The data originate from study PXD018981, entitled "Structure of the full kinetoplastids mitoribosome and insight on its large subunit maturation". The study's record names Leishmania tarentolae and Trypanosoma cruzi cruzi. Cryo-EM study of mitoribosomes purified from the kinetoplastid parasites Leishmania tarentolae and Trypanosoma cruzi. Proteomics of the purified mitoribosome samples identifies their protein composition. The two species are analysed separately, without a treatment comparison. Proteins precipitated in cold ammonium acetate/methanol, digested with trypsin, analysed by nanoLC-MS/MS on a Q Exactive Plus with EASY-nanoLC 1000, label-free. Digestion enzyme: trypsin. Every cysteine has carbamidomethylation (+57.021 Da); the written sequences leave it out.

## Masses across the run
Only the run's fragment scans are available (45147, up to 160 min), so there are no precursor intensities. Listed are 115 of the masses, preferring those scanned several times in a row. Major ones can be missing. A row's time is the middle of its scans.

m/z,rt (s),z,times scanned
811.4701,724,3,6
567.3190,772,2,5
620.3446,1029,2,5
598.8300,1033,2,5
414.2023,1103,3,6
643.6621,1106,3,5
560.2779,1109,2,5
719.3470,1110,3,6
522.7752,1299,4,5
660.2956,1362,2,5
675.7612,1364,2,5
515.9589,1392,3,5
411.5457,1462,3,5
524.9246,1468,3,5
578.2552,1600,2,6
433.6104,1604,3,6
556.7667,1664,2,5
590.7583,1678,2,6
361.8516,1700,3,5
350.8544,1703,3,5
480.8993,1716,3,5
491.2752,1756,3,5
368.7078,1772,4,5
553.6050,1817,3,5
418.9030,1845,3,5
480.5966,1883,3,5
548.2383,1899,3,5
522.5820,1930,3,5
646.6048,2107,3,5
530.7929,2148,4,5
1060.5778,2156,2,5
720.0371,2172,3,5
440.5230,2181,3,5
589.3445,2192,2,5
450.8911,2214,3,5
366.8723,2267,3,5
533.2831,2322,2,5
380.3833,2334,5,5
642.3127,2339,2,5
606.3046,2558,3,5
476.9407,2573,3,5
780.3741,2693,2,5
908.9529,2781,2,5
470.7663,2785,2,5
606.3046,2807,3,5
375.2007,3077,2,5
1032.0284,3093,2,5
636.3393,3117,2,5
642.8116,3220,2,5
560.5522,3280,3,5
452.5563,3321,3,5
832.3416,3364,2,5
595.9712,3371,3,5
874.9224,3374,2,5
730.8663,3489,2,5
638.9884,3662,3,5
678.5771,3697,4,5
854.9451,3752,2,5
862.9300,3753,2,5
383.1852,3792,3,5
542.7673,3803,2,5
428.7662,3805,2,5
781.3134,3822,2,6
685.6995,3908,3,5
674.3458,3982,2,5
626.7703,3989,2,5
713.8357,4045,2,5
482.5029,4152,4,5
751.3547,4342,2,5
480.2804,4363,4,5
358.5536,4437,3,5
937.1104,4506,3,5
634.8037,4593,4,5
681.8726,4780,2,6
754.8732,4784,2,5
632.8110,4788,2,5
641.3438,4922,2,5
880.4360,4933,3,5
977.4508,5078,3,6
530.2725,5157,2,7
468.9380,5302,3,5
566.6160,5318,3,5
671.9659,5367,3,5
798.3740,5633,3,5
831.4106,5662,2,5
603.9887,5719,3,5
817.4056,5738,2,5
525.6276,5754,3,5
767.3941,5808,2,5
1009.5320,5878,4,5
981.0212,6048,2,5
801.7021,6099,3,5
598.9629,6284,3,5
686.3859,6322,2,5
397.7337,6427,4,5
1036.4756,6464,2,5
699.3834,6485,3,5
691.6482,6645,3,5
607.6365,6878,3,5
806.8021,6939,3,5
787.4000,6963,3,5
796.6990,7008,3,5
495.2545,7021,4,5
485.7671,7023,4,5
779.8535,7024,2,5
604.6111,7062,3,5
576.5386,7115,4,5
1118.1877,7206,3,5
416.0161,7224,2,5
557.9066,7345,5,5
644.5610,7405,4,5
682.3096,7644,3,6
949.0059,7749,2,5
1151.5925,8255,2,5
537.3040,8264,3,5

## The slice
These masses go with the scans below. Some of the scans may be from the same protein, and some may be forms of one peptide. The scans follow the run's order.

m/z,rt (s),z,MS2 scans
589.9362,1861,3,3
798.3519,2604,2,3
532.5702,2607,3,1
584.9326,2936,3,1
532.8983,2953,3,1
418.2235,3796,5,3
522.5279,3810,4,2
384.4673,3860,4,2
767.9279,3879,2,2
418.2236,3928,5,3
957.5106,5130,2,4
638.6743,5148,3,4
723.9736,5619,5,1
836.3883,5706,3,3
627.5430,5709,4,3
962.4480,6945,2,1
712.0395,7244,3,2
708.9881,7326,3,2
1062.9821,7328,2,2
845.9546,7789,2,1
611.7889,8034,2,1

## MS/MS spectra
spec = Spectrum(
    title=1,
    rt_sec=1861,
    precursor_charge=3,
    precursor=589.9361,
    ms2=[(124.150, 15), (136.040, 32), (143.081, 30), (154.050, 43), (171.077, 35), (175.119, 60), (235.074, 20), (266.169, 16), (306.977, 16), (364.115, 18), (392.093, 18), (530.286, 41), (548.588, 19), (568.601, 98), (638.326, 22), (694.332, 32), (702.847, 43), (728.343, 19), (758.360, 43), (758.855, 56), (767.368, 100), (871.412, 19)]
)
Assigned peaks:
ion	m/z
y1	175.119
y4^2+	266.169
y8^2+	530.286
y10^2+	638.326
y11^2+	702.847
y12^2+	767.368
b2	235.074
b3	364.115
y11-17^2+	694.332
y12-18^2+	758.360
y12-17^2+	758.855
b2-64	171.077
parent-64^3+	568.601
Putative peptide: SM(+15.99)EETDNEREISRR
Confidence: high

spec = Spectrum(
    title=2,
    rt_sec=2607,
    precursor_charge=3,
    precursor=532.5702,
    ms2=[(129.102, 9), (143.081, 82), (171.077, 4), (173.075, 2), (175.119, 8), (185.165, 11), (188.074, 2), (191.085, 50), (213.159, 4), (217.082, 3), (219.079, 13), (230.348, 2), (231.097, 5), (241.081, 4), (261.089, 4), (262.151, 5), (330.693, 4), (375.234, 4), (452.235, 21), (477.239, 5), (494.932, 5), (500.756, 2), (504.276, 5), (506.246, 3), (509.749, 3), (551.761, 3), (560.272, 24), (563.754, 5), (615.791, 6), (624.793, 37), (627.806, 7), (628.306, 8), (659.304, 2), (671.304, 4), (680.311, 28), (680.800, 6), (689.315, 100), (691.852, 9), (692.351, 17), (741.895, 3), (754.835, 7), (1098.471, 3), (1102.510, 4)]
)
Assigned peaks:
ion	m/z
y1	175.119
y2	262.151
y3	375.234
y4	504.276
y5^2+	330.693
y7^2+	452.235
y8^2+	509.749
y9^2+	560.272
y10^2+	624.793
y11^2+	689.315
y12^2+	754.835
b2	219.079
y9-17	1102.510
y9-17^2+	551.761
y10-18^2+	615.791
y11-18^2+	680.311
y11-17^2+	680.800
a2	191.085
internal TD	217.082
internal ET	231.097
internal ME	261.089
Putative peptide: SMEETDNEREISR
Confidence: very high

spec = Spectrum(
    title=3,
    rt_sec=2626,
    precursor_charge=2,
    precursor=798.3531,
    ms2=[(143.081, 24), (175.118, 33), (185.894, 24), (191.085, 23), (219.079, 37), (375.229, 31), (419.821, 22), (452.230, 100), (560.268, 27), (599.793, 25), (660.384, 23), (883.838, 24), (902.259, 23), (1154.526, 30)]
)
The same neutral mass as scan 2, at another charge and at about the same time. Recurring here: that scan's b2, y1, y3, y7^2+ and y9^2+.
Assigned peaks:
ion	m/z
y1	175.118
y3	375.229
y5	660.384
y7^2+	452.230
y9^2+	560.268
b2	219.079
a2	191.085
Putative peptide: SMEETDNEREISR
Confidence: very high

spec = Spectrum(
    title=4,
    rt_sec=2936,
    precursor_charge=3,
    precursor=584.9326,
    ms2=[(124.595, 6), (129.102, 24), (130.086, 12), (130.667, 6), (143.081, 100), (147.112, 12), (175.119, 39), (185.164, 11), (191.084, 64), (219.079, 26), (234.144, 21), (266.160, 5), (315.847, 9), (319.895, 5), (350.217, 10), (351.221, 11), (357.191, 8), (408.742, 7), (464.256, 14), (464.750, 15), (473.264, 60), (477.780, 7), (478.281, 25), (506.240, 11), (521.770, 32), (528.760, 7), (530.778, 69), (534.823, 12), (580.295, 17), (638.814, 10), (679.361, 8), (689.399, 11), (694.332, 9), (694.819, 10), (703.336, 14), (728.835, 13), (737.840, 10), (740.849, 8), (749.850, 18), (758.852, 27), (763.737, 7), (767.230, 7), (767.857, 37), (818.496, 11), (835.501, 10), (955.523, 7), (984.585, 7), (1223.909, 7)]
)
Relative to scan 3, the neutral mass is about 157.08 Da heavier. The peaks in common include scan 3's b2 and y1. Moved by the same mass, divided by the ion's charge: that scan's y7^2+ to 530.778 (y8^2+ here), y9^2+ to 638.814 (y10^2+ here).
Assigned peaks:
ion	m/z
y1	175.119
y6^2+	408.742
y7^2+	473.264
y8^2+	530.778
y10^2+	638.814
y11^2+	703.336
y12^2+	767.857
b2	219.079
y7-18^2+	464.256
y7-17^2+	464.750
y8-18^2+	521.770
y11-18^2+	694.332
y11-17^2+	694.819
y12-18^2+	758.852
a2	191.084
Putative peptide: SMEETDN(+0.98)EREISRR
Confidence: very high

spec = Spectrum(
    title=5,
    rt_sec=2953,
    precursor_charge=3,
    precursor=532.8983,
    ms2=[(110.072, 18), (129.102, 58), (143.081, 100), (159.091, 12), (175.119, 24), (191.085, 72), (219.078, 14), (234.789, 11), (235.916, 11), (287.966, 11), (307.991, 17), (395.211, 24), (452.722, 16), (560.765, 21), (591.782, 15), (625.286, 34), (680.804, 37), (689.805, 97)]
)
Relative to scan 3, the neutral mass is about 0.98 Da heavier. The peaks in common include that scan's b2 and y1. Shifted by that mass, divided by the ion's charge: scan 3's y7^2+ to 452.722, y9^2+ to 560.765.
Assigned peaks:
ion	m/z
y1	175.119
y6^2+	395.211
y7^2+	452.722
y9^2+	560.765
y10^2+	625.286
y11^2+	689.805
b2	219.078
y11-18^2+	680.804
a2	191.085
Putative peptide: SMEETDN(+0.98)EREISR
Confidence: very high

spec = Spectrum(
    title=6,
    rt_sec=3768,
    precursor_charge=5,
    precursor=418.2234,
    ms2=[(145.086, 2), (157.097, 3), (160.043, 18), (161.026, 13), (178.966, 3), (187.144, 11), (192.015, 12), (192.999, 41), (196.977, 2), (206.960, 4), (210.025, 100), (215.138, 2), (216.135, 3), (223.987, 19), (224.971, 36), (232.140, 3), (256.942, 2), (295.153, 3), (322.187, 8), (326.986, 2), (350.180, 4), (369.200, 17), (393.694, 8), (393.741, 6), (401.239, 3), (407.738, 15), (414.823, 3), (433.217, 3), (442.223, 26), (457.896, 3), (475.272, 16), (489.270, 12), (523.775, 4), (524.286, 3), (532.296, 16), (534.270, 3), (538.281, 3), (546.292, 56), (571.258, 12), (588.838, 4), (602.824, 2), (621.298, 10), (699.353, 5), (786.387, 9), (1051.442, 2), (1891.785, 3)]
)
Assigned peaks:
ion	m/z
y2	232.140
y3	369.200
y5	571.258
y6	699.353
y6^2+	350.180
y7	786.387
y7^2+	393.694
y8^2+	442.223
y8^3+	295.153
b6^2+	407.738
b7^2+	489.270
b8^2+	546.292
y8-18^2+	433.217
parent-17^5+	414.823
Putative peptide: RQLRPYYNLPSKSDHGR
Confidence: very high

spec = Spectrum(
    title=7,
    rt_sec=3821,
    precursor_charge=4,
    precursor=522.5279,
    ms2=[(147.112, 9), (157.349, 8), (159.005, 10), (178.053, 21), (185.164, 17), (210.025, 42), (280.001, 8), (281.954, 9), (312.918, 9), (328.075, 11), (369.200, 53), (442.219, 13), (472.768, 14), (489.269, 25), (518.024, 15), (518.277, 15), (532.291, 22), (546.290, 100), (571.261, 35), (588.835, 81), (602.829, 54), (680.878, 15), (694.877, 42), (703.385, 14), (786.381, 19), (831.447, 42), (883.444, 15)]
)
Same neutral mass as scan 6, at another charge. The peaks in common include scan 6's b7^2+, b8^2+, y3, y5, y7 and y8^2+.
Assigned peaks:
ion	m/z
y3	369.200
y5	571.261
y7	786.381
y8	883.444
y8^2+	442.219
b7^2+	489.269
b8^2+	546.290
b9^2+	602.829
b11^2+	694.877
parent-18^4+	518.024
parent-17^4+	518.277
Putative peptide: RQLRPYYNLPSKSDHGR
Confidence: high

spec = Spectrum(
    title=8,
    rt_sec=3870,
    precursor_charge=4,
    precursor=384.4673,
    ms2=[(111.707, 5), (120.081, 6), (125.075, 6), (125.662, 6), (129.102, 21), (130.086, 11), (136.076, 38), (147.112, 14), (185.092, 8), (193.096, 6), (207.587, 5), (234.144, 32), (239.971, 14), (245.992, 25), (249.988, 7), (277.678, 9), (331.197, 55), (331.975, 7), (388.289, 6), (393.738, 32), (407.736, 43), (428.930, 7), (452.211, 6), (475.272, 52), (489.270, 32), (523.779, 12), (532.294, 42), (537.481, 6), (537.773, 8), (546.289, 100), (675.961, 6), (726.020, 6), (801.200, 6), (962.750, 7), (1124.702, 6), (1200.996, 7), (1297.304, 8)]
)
Against scan 6, the neutral mass is about 552.24 Da lighter. Recurring here: that scan's b6^2+, b7^2+ and b8^2+. Moved by the same mass: that scan's y6 to 147.112 (y1 here), y7 to 234.144 (y2 here).
Assigned peaks:
ion	m/z
y1	147.112
y2	234.144
y3	331.197
b4^2+	277.678
b6^2+	407.736
b7^2+	489.270
b8^2+	546.289
y1-18	129.102
y1-17	130.086
b8-17^2+	537.773
internal PS	185.092
immonium Y	136.076
Putative peptide: RQLRPYYNLPSK
Confidence: very high

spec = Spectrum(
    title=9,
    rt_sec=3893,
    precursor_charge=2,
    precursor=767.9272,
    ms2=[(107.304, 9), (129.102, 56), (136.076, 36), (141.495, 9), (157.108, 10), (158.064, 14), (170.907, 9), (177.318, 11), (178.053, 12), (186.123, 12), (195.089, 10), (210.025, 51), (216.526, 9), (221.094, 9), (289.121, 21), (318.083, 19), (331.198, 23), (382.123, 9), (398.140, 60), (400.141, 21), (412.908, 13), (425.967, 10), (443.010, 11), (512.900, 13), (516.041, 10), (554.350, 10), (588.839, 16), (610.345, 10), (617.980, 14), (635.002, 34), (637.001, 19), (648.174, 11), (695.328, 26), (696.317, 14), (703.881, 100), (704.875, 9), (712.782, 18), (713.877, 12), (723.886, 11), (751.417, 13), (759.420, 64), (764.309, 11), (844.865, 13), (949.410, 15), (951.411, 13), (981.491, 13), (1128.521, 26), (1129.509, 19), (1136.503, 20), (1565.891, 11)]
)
Assigned peaks:
ion	m/z
y3	331.198
y8	981.491
b4	554.350
y1-18	129.102
parent-17^2+	759.420
immonium Y	136.076
Putative peptide: RQLRPYYNLPSK
Confidence: low

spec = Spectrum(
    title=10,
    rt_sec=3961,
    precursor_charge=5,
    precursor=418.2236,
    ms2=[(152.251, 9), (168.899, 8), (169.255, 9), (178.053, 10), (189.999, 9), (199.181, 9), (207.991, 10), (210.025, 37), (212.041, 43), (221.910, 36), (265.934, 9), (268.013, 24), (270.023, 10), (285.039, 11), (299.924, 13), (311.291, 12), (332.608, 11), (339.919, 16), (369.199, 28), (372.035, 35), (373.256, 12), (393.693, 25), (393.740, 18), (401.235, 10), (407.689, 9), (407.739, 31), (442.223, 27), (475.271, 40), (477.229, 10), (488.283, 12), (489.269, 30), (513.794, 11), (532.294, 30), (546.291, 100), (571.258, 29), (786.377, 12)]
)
The same neutral mass as scan 7, at another charge, but 2 min later. Shared peaks include that scan's b7^2+, b8^2+, y3, y5 and y8^2+.
Assigned peaks:
ion	m/z
y3	369.199
y5	571.258
y7^2+	393.693
y8^2+	442.223
b6^2+	407.739
b7^2+	489.269
b8^2+	546.291
Putative peptide: RQLRPYYNLPSKSDHGR
Confidence: high

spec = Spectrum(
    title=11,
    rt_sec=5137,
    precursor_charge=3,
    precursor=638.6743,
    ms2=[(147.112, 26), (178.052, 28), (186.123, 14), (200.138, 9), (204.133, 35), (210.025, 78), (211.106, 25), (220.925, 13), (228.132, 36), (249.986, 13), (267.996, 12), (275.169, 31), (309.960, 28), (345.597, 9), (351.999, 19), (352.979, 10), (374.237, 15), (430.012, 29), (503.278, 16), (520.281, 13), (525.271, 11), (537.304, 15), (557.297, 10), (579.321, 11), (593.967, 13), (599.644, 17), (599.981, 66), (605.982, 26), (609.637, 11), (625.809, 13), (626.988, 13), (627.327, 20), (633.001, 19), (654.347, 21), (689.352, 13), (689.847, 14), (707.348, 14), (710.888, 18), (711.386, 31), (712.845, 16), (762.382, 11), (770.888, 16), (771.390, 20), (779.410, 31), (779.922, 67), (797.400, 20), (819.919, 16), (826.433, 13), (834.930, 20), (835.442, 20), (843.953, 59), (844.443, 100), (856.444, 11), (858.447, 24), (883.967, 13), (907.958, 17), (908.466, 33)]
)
Assigned peaks:
ion	m/z
y1	147.112
y2	204.133
y3	275.169
y4	374.237
y5	537.304
y11^2+	654.347
y12^2+	710.888
y13^2+	779.410
y15^2+	907.958
b2	228.132
b11^2+	689.352
b12^2+	770.888
y2-18	186.123
y14-18^2+	834.930
b2-17	211.106
a2	200.138
b11^2+ isotope	689.847
y12^2+ isotope	711.386
b12^2+ isotope	771.390
y15^2+ isotope	908.466
Putative peptide: VQEHIERELDKYVAGK
Confidence: very high

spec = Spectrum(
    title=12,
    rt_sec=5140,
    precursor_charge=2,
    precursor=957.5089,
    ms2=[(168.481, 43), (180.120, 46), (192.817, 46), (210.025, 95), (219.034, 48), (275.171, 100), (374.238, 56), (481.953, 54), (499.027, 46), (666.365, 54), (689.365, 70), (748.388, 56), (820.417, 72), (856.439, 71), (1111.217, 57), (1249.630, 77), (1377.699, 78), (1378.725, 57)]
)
The same neutral mass as scan 11, at another charge and at about the same time. The peaks in common include that scan's b11^2+, y3 and y4.
Assigned peaks:
ion	m/z
y3	275.171
y4	374.238
b10	1249.630
b11	1377.699
b11^2+	689.365
b13^2+	820.417
Putative peptide: VQEHIERELDKYVAGK
Confidence: high

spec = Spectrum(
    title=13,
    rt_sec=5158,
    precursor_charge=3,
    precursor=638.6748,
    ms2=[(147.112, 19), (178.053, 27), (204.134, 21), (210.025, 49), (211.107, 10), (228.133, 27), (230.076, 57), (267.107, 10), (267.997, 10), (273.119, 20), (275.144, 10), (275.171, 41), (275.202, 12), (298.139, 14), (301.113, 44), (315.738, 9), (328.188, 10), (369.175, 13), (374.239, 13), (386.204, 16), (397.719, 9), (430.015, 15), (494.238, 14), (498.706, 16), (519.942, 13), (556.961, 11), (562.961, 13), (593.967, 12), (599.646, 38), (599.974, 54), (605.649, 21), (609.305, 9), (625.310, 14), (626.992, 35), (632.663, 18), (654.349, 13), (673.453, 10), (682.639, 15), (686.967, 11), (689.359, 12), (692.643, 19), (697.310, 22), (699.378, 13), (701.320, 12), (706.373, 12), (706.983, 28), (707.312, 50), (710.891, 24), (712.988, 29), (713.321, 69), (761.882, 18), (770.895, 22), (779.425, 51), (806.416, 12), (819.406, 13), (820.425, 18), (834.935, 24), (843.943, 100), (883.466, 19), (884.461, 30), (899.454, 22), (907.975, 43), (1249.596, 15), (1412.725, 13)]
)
Same neutral mass as scan 12, in a different charge state and at about the same time. The peaks in common include that scan's b11^2+, b13^2+, y3 and y4.
Assigned peaks:
ion	m/z
y1	147.112
y2	204.134
y3	275.171
y4	374.239
y11^2+	654.349
y12^2+	710.891
y13^2+	779.425
y14^2+	843.943
y14^3+	562.961
y15^2+	907.975
y15^3+	605.649
b2	228.133
b4	494.238
b10^2+	625.310
b11^2+	689.359
b12^2+	770.895
b13^2+	820.425
b15^2+	884.461
y14-18^2+	834.935
y15-17^2+	899.454
b2-17	211.107
b12-18^2+	761.882
parent-18^3+	632.663
Putative peptide: VQEHIERELDKYVAGK
Confidence: very high

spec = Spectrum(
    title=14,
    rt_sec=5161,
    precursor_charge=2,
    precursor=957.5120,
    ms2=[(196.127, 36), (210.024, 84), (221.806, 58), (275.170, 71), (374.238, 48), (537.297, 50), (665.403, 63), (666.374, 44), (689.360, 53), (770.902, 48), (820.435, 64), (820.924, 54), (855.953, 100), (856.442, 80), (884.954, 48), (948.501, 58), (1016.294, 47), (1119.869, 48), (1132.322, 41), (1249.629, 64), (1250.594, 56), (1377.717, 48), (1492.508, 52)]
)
The same precursor as scan 12 and at about the same time. The peaks in common include that scan's b10, b11, b11^2+, b13^2+, y3 and y4.
Assigned peaks:
ion	m/z
y3	275.170
y4	374.238
y5	537.297
y6	665.403
b10	1249.629
b11	1377.717
b11^2+	689.360
b12^2+	770.902
b13^2+	820.435
b14^2+	855.953
parent-18^2+	948.501
Putative peptide: VQEHIERELDKYVAGK
Confidence: high

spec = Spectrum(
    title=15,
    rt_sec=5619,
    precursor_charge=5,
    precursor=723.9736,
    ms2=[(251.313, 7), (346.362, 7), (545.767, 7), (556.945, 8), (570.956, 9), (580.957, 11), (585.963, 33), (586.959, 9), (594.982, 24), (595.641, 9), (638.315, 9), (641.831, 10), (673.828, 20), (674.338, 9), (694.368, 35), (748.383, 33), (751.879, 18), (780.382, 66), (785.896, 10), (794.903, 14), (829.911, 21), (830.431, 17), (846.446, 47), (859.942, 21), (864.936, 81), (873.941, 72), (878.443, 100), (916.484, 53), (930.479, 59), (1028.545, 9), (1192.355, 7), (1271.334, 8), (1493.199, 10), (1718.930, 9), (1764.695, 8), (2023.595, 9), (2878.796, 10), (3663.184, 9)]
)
Assigned peaks:
ion	m/z
y12^2+	638.315
y13^2+	673.828
y15^2+	751.879
y16^2+	780.382
y17^2+	829.911
y18^2+	878.443
y18^3+	585.963
b12^2+	694.368
b15^2+	794.903
b16^2+	830.431
b17^2+	873.941
b18^2+	930.479
b20^2+	1028.545
y13-64^2+	641.831
y16-64^2+	748.383
y18-64^2+	846.446
b15-18^2+	785.896
b17-18^2+	864.936
Putative peptide: AIFRRPTLSETDGGSASIPVGGVAASPADTSAPM(+15.99)RR via the M+1 peak
Confidence: high

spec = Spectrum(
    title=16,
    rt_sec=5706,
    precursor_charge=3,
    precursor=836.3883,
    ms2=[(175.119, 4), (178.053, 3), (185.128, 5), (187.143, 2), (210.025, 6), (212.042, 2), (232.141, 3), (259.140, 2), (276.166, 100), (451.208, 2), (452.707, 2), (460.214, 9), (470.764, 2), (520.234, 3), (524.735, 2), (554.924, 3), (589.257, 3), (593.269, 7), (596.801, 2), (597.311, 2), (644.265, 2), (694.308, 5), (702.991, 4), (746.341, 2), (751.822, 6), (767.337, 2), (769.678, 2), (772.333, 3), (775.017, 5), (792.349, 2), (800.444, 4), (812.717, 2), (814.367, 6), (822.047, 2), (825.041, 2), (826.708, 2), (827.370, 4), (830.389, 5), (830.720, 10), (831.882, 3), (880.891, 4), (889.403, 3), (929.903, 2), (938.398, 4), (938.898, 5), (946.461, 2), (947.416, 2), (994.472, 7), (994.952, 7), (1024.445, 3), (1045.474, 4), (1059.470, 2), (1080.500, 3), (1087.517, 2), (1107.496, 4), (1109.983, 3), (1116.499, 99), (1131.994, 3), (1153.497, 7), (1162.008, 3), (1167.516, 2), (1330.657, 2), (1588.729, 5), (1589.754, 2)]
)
Assigned peaks:
ion	m/z
y1	175.119
y2	276.166
y4	520.234
y7^2+	460.214
y8^2+	524.735
y9^2+	589.257
y13^2+	831.882
y14^2+	889.403
y19^2+	1162.008
y19^3+	775.017
b2	185.128
b12	1330.657
b14	1588.729
b19^2+	1116.499
y2-17	259.140
y7-18^2+	451.208
y14-17^2+	880.891
y15-17^2+	938.398
y17-17^2+	1045.474
y18-17^2+	1109.983
y19-17^2+	1153.497
b8-18	827.370
b19-18^2+	1107.496
parent-18^3+	830.389
parent-18^3+ isotope	830.720
y15-17^2+ isotope	938.898
Putative peptide: ALSETIDDISREEEQRDEDTR
Confidence: high

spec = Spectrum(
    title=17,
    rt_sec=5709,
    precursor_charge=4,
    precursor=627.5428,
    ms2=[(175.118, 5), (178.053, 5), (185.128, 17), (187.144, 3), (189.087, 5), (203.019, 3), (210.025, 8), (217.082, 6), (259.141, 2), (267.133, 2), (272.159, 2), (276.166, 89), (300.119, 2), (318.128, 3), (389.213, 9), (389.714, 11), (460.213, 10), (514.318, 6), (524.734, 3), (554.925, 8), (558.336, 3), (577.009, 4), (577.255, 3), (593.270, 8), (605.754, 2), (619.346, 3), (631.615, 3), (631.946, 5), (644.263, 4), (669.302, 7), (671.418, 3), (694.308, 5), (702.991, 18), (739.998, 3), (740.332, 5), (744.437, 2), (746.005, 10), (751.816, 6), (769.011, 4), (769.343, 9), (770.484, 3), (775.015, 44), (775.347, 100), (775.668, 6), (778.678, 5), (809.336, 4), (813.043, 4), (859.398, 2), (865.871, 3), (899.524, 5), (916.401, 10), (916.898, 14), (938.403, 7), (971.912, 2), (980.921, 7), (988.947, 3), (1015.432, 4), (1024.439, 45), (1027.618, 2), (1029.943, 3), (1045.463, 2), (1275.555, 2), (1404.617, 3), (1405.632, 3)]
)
Same neutral mass as scan 16, at another charge and at about the same time. The peaks in common include that scan's b2, y1, y2, y7^2+, y8^2+ and y19^3+.
Assigned peaks:
ion	m/z
y1	175.118
y2	276.166
y7^2+	460.213
y8^2+	524.734
y12^2+	775.347
y13^3+	554.925
y14^3+	593.270
y15^3+	631.615
y16^3+	669.302
y17^3+	702.991
y18^3+	746.005
y19^3+	775.015
b2	185.128
b3	272.159
y2-17	259.141
y15-17^2+	938.403
y17-17^2+	1045.463
internal SE-28	189.087
internal SE	217.082
internal SET-18	300.119
internal SET	318.128
y15^3+ isotope	631.946
Putative peptide: ALSETIDDISREEEQRDEDTR
Confidence: very high

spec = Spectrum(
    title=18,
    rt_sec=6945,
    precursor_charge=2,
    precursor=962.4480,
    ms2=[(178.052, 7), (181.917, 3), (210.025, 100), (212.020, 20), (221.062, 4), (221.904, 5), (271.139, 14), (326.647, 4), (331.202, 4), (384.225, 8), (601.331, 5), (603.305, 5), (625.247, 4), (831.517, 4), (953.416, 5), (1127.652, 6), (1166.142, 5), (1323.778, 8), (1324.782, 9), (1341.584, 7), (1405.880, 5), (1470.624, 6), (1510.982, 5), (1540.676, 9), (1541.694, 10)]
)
Assigned peaks:
ion	m/z
y5	603.305
y10	1341.584
y12	1540.676
b3	271.139
b4	384.225
Putative peptide: AAQLAQWEYEMQAQEK
Confidence: high

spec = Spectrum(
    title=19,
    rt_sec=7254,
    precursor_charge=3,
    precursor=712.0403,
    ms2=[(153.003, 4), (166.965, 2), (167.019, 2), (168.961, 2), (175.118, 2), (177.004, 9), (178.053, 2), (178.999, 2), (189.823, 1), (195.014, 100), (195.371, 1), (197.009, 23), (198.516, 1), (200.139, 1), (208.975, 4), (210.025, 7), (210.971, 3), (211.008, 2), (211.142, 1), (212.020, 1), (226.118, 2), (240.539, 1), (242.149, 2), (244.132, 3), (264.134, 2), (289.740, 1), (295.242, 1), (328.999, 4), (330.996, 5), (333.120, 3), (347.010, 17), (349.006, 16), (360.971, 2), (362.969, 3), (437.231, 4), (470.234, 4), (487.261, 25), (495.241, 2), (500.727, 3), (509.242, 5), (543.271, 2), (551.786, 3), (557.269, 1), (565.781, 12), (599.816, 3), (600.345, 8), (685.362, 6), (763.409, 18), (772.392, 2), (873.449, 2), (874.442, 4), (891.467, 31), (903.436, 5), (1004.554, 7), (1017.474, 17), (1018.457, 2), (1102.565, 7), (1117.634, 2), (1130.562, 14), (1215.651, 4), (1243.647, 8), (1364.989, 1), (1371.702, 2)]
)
Assigned peaks:
ion	m/z
y1	175.118
y4	487.261
y4^2+	244.132
y5	600.345
y6	763.409
y7	891.467
y8	1004.554
y9	1117.634
b6	685.362
b7	772.392
b8	903.436
b9	1017.474
b9^2+	509.242
b10	1130.562
b10^2+	565.781
b11	1243.647
b12	1371.702
y4-17	470.234
y7-18	873.449
y7-17	874.442
y7-18^2+	437.231
b9-17^2+	500.727
b10-17^2+	557.269
a10	1102.565
a11	1215.651
internal IP	211.142
internal PQ	226.118
internal LQ	242.149
internal SMN	333.120
Putative peptide: ASERLQSMNLIQYIPQSR
Confidence: very high

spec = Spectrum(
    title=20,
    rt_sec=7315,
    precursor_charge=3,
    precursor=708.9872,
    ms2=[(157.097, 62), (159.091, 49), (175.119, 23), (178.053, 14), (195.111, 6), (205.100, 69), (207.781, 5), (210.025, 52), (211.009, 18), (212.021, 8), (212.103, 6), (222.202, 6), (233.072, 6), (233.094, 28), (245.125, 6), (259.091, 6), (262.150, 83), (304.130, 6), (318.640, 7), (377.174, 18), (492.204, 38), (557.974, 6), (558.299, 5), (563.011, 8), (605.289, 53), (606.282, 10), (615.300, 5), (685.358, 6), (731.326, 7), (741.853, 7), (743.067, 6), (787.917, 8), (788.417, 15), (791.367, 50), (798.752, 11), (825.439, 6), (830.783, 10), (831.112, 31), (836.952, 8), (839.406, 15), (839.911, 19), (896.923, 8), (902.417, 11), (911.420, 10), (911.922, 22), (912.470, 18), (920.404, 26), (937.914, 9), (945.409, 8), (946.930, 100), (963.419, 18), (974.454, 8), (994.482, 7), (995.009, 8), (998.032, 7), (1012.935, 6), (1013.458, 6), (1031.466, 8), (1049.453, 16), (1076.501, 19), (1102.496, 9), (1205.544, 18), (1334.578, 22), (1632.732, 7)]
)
Assigned peaks:
ion	m/z
y1	175.119
y2	262.150
y3	377.174
y4	492.204
y5	605.289
y6	791.367
y7	920.404
y8	1049.453
y15^2+	911.420
y16^2+	946.930
b2	233.094
b3	304.130
b9	963.419
b10	1076.501
b11	1205.544
b12	1334.578
y2-17	245.125
y16-18^2+	937.914
b9-18	945.409
a2	205.100
internal EE	259.091
immonium W	159.091
y15^2+ isotope	911.922
Putative peptide: TMASAREESLEEWIDDSR
Confidence: very high

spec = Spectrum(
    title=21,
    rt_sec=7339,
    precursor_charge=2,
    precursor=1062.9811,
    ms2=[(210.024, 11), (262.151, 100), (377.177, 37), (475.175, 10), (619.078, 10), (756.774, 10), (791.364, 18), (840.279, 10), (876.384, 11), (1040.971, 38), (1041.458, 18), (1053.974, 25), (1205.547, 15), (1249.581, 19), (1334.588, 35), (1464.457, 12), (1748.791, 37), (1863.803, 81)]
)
Same neutral mass as scan 20, at another charge and at about the same time. Shared peaks include that scan's b11, b12, y2, y3 and y6.
Assigned peaks:
ion	m/z
y2	262.151
y3	377.177
y6	791.364
b8	876.384
b11	1205.547
b12	1334.588
b15	1748.791
b16	1863.803
y4-17	475.175
parent-18^2+	1053.974
Putative peptide: TMASAREESLEEWIDDSR
Confidence: high

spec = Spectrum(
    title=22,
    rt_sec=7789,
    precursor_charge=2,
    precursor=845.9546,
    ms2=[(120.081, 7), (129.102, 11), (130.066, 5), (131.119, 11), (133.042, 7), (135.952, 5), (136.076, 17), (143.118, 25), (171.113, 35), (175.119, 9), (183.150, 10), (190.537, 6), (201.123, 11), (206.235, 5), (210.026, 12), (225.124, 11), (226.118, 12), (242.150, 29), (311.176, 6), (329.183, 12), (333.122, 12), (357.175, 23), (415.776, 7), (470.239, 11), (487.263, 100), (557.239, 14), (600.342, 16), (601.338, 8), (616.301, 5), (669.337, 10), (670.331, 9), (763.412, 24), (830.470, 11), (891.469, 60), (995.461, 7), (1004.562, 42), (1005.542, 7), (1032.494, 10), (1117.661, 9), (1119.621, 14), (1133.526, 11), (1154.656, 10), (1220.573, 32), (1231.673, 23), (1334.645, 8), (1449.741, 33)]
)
Against scan 19, the neutral mass is about 443.20 Da lighter. Shared peaks include that scan's y1, y4, y5, y6, y7 and y8. Moved by the same mass: scan 19's b6 to 242.150 (b2 here), b7 to 329.183 (b3 here).
Assigned peaks:
ion	m/z
y1	175.119
y4	487.263
y5	600.342
y6	763.412
y7	891.469
y8	1004.562
y10	1231.673
y12	1449.741
b2	242.150
b3	329.183
y4-17	470.239
b2-17	225.124
b3-18	311.176
b5-17	557.239
b6-18	669.337
b6-17	670.331
internal PQ	226.118
internal SMN	333.122
immonium Y	136.076
Putative peptide: LQSMNLIQYIPQSR
Confidence: very high

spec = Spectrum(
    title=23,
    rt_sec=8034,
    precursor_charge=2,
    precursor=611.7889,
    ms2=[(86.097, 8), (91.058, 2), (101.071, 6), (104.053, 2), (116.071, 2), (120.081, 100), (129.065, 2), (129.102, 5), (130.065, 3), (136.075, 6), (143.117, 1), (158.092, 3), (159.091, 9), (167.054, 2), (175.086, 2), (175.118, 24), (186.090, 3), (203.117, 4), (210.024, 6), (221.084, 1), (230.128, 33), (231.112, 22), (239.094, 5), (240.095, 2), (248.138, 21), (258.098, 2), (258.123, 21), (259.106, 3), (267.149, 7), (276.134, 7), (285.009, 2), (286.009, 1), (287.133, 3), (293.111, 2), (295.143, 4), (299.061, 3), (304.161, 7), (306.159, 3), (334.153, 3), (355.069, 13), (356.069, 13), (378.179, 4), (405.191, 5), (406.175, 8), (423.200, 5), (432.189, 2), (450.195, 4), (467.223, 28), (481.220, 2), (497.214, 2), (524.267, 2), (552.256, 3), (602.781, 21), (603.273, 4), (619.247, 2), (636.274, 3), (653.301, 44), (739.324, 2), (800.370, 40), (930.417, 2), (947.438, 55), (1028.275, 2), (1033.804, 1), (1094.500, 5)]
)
Assigned peaks:
ion	m/z
y1	175.118
y2	304.161
y3	467.223
y4	653.301
y5	800.370
y6	947.438
y7	1094.500
b2	276.134
b3	423.200
y1-17	158.092
y2-17	287.133
y3-17	450.195
y4-17	636.274
y6-17	930.417
b2-18	258.123
b2-17	259.106
b3-18	405.191
b3-17	406.175
b4-18	552.256
b5-17	739.324
a1	101.071
a2	248.138
parent-18^2+	602.781
parent-17^2+	603.273
internal FF-28	267.149
internal YE	293.111
internal FF	295.143
internal FW-28	306.159
internal FW	334.153
internal FFW	481.220
internal FWY	497.214
immonium F	120.081
immonium Y	136.075
immonium W	159.091
Putative peptide: QFFFWYER
Confidence: very high

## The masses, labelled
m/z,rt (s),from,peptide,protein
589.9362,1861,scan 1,SM(+15.99)EETDNEREISRR,Uncharacterized protein (A0A7J6YFR7)
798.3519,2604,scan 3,SMEETDNEREISR,Uncharacterized protein (A0A7J6YFR7)
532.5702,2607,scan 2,SMEETDNEREISR,Uncharacterized protein (A0A7J6YFR7)
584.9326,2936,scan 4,SMEETDN(+0.98)EREISRR,Uncharacterized protein (A0A7J6YFR7)
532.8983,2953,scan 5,SMEETDN(+0.98)EREISR,Uncharacterized protein (A0A7J6YFR7)
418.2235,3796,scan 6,RQLRPYYNLPSKSDHGR,Uncharacterized protein (A0A7J6YFR7)
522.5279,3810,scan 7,RQLRPYYNLPSKSDHGR,Uncharacterized protein (A0A7J6YFR7)
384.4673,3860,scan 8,RQLRPYYNLPSK,Uncharacterized protein (A0A7J6YFR7)
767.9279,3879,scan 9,RQLRPYYNLPSK (uncertain),"Uncharacterized protein (A0A7J6YFR7), if the peptide is right"
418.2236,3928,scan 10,RQLRPYYNLPSKSDHGR,Uncharacterized protein (A0A7J6YFR7)
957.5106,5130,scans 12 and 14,VQEHIERELDKYVAGK,Uncharacterized protein (A0A7J6YFR7)
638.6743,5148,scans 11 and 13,VQEHIERELDKYVAGK,Uncharacterized protein (A0A7J6YFR7)
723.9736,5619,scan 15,AIFRRPTLSETDGGSASIPVGGVAASPADTSAPM(+15.99)RR via the M+1 peak,Uncharacterized protein (A0A7J6YFR7)
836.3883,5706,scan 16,ALSETIDDISREEEQRDEDTR,Uncharacterized protein (A0A7J6YFR7)
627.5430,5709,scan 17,ALSETIDDISREEEQRDEDTR,Uncharacterized protein (A0A7J6YFR7)
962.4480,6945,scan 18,AAQLAQWEYEMQAQEK,Uncharacterized protein (A0A7J6YFR7)
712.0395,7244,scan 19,ASERLQSMNLIQYIPQSR,Uncharacterized protein (A0A7J6YFR7)
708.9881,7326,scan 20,TMASAREESLEEWIDDSR,Uncharacterized protein (A0A7J6YFR7)
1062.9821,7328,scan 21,TMASAREESLEEWIDDSR,Uncharacterized protein (A0A7J6YFR7)
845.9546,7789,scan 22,LQSMNLIQYIPQSR,Uncharacterized protein (A0A7J6YFR7)
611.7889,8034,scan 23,QFFFWYER,Uncharacterized protein (A0A7J6YFR7)

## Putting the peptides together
- Scans 1, 2, 3, 4, 5, 6, 7, 8, 10, 11, 12, 13, 14, 15, 16, 17, 18, 19, 20, 21, 22 and 23: 12 peptides of Uncharacterized protein (ECC02_001355, A0A7J6YFR7, Trypanosoma cruzi). These scans cover residues 10-26, 85-100, 130-171, 233-271, 275-288 and 300-335 of its 442 residues. Scan 9 may belong here too.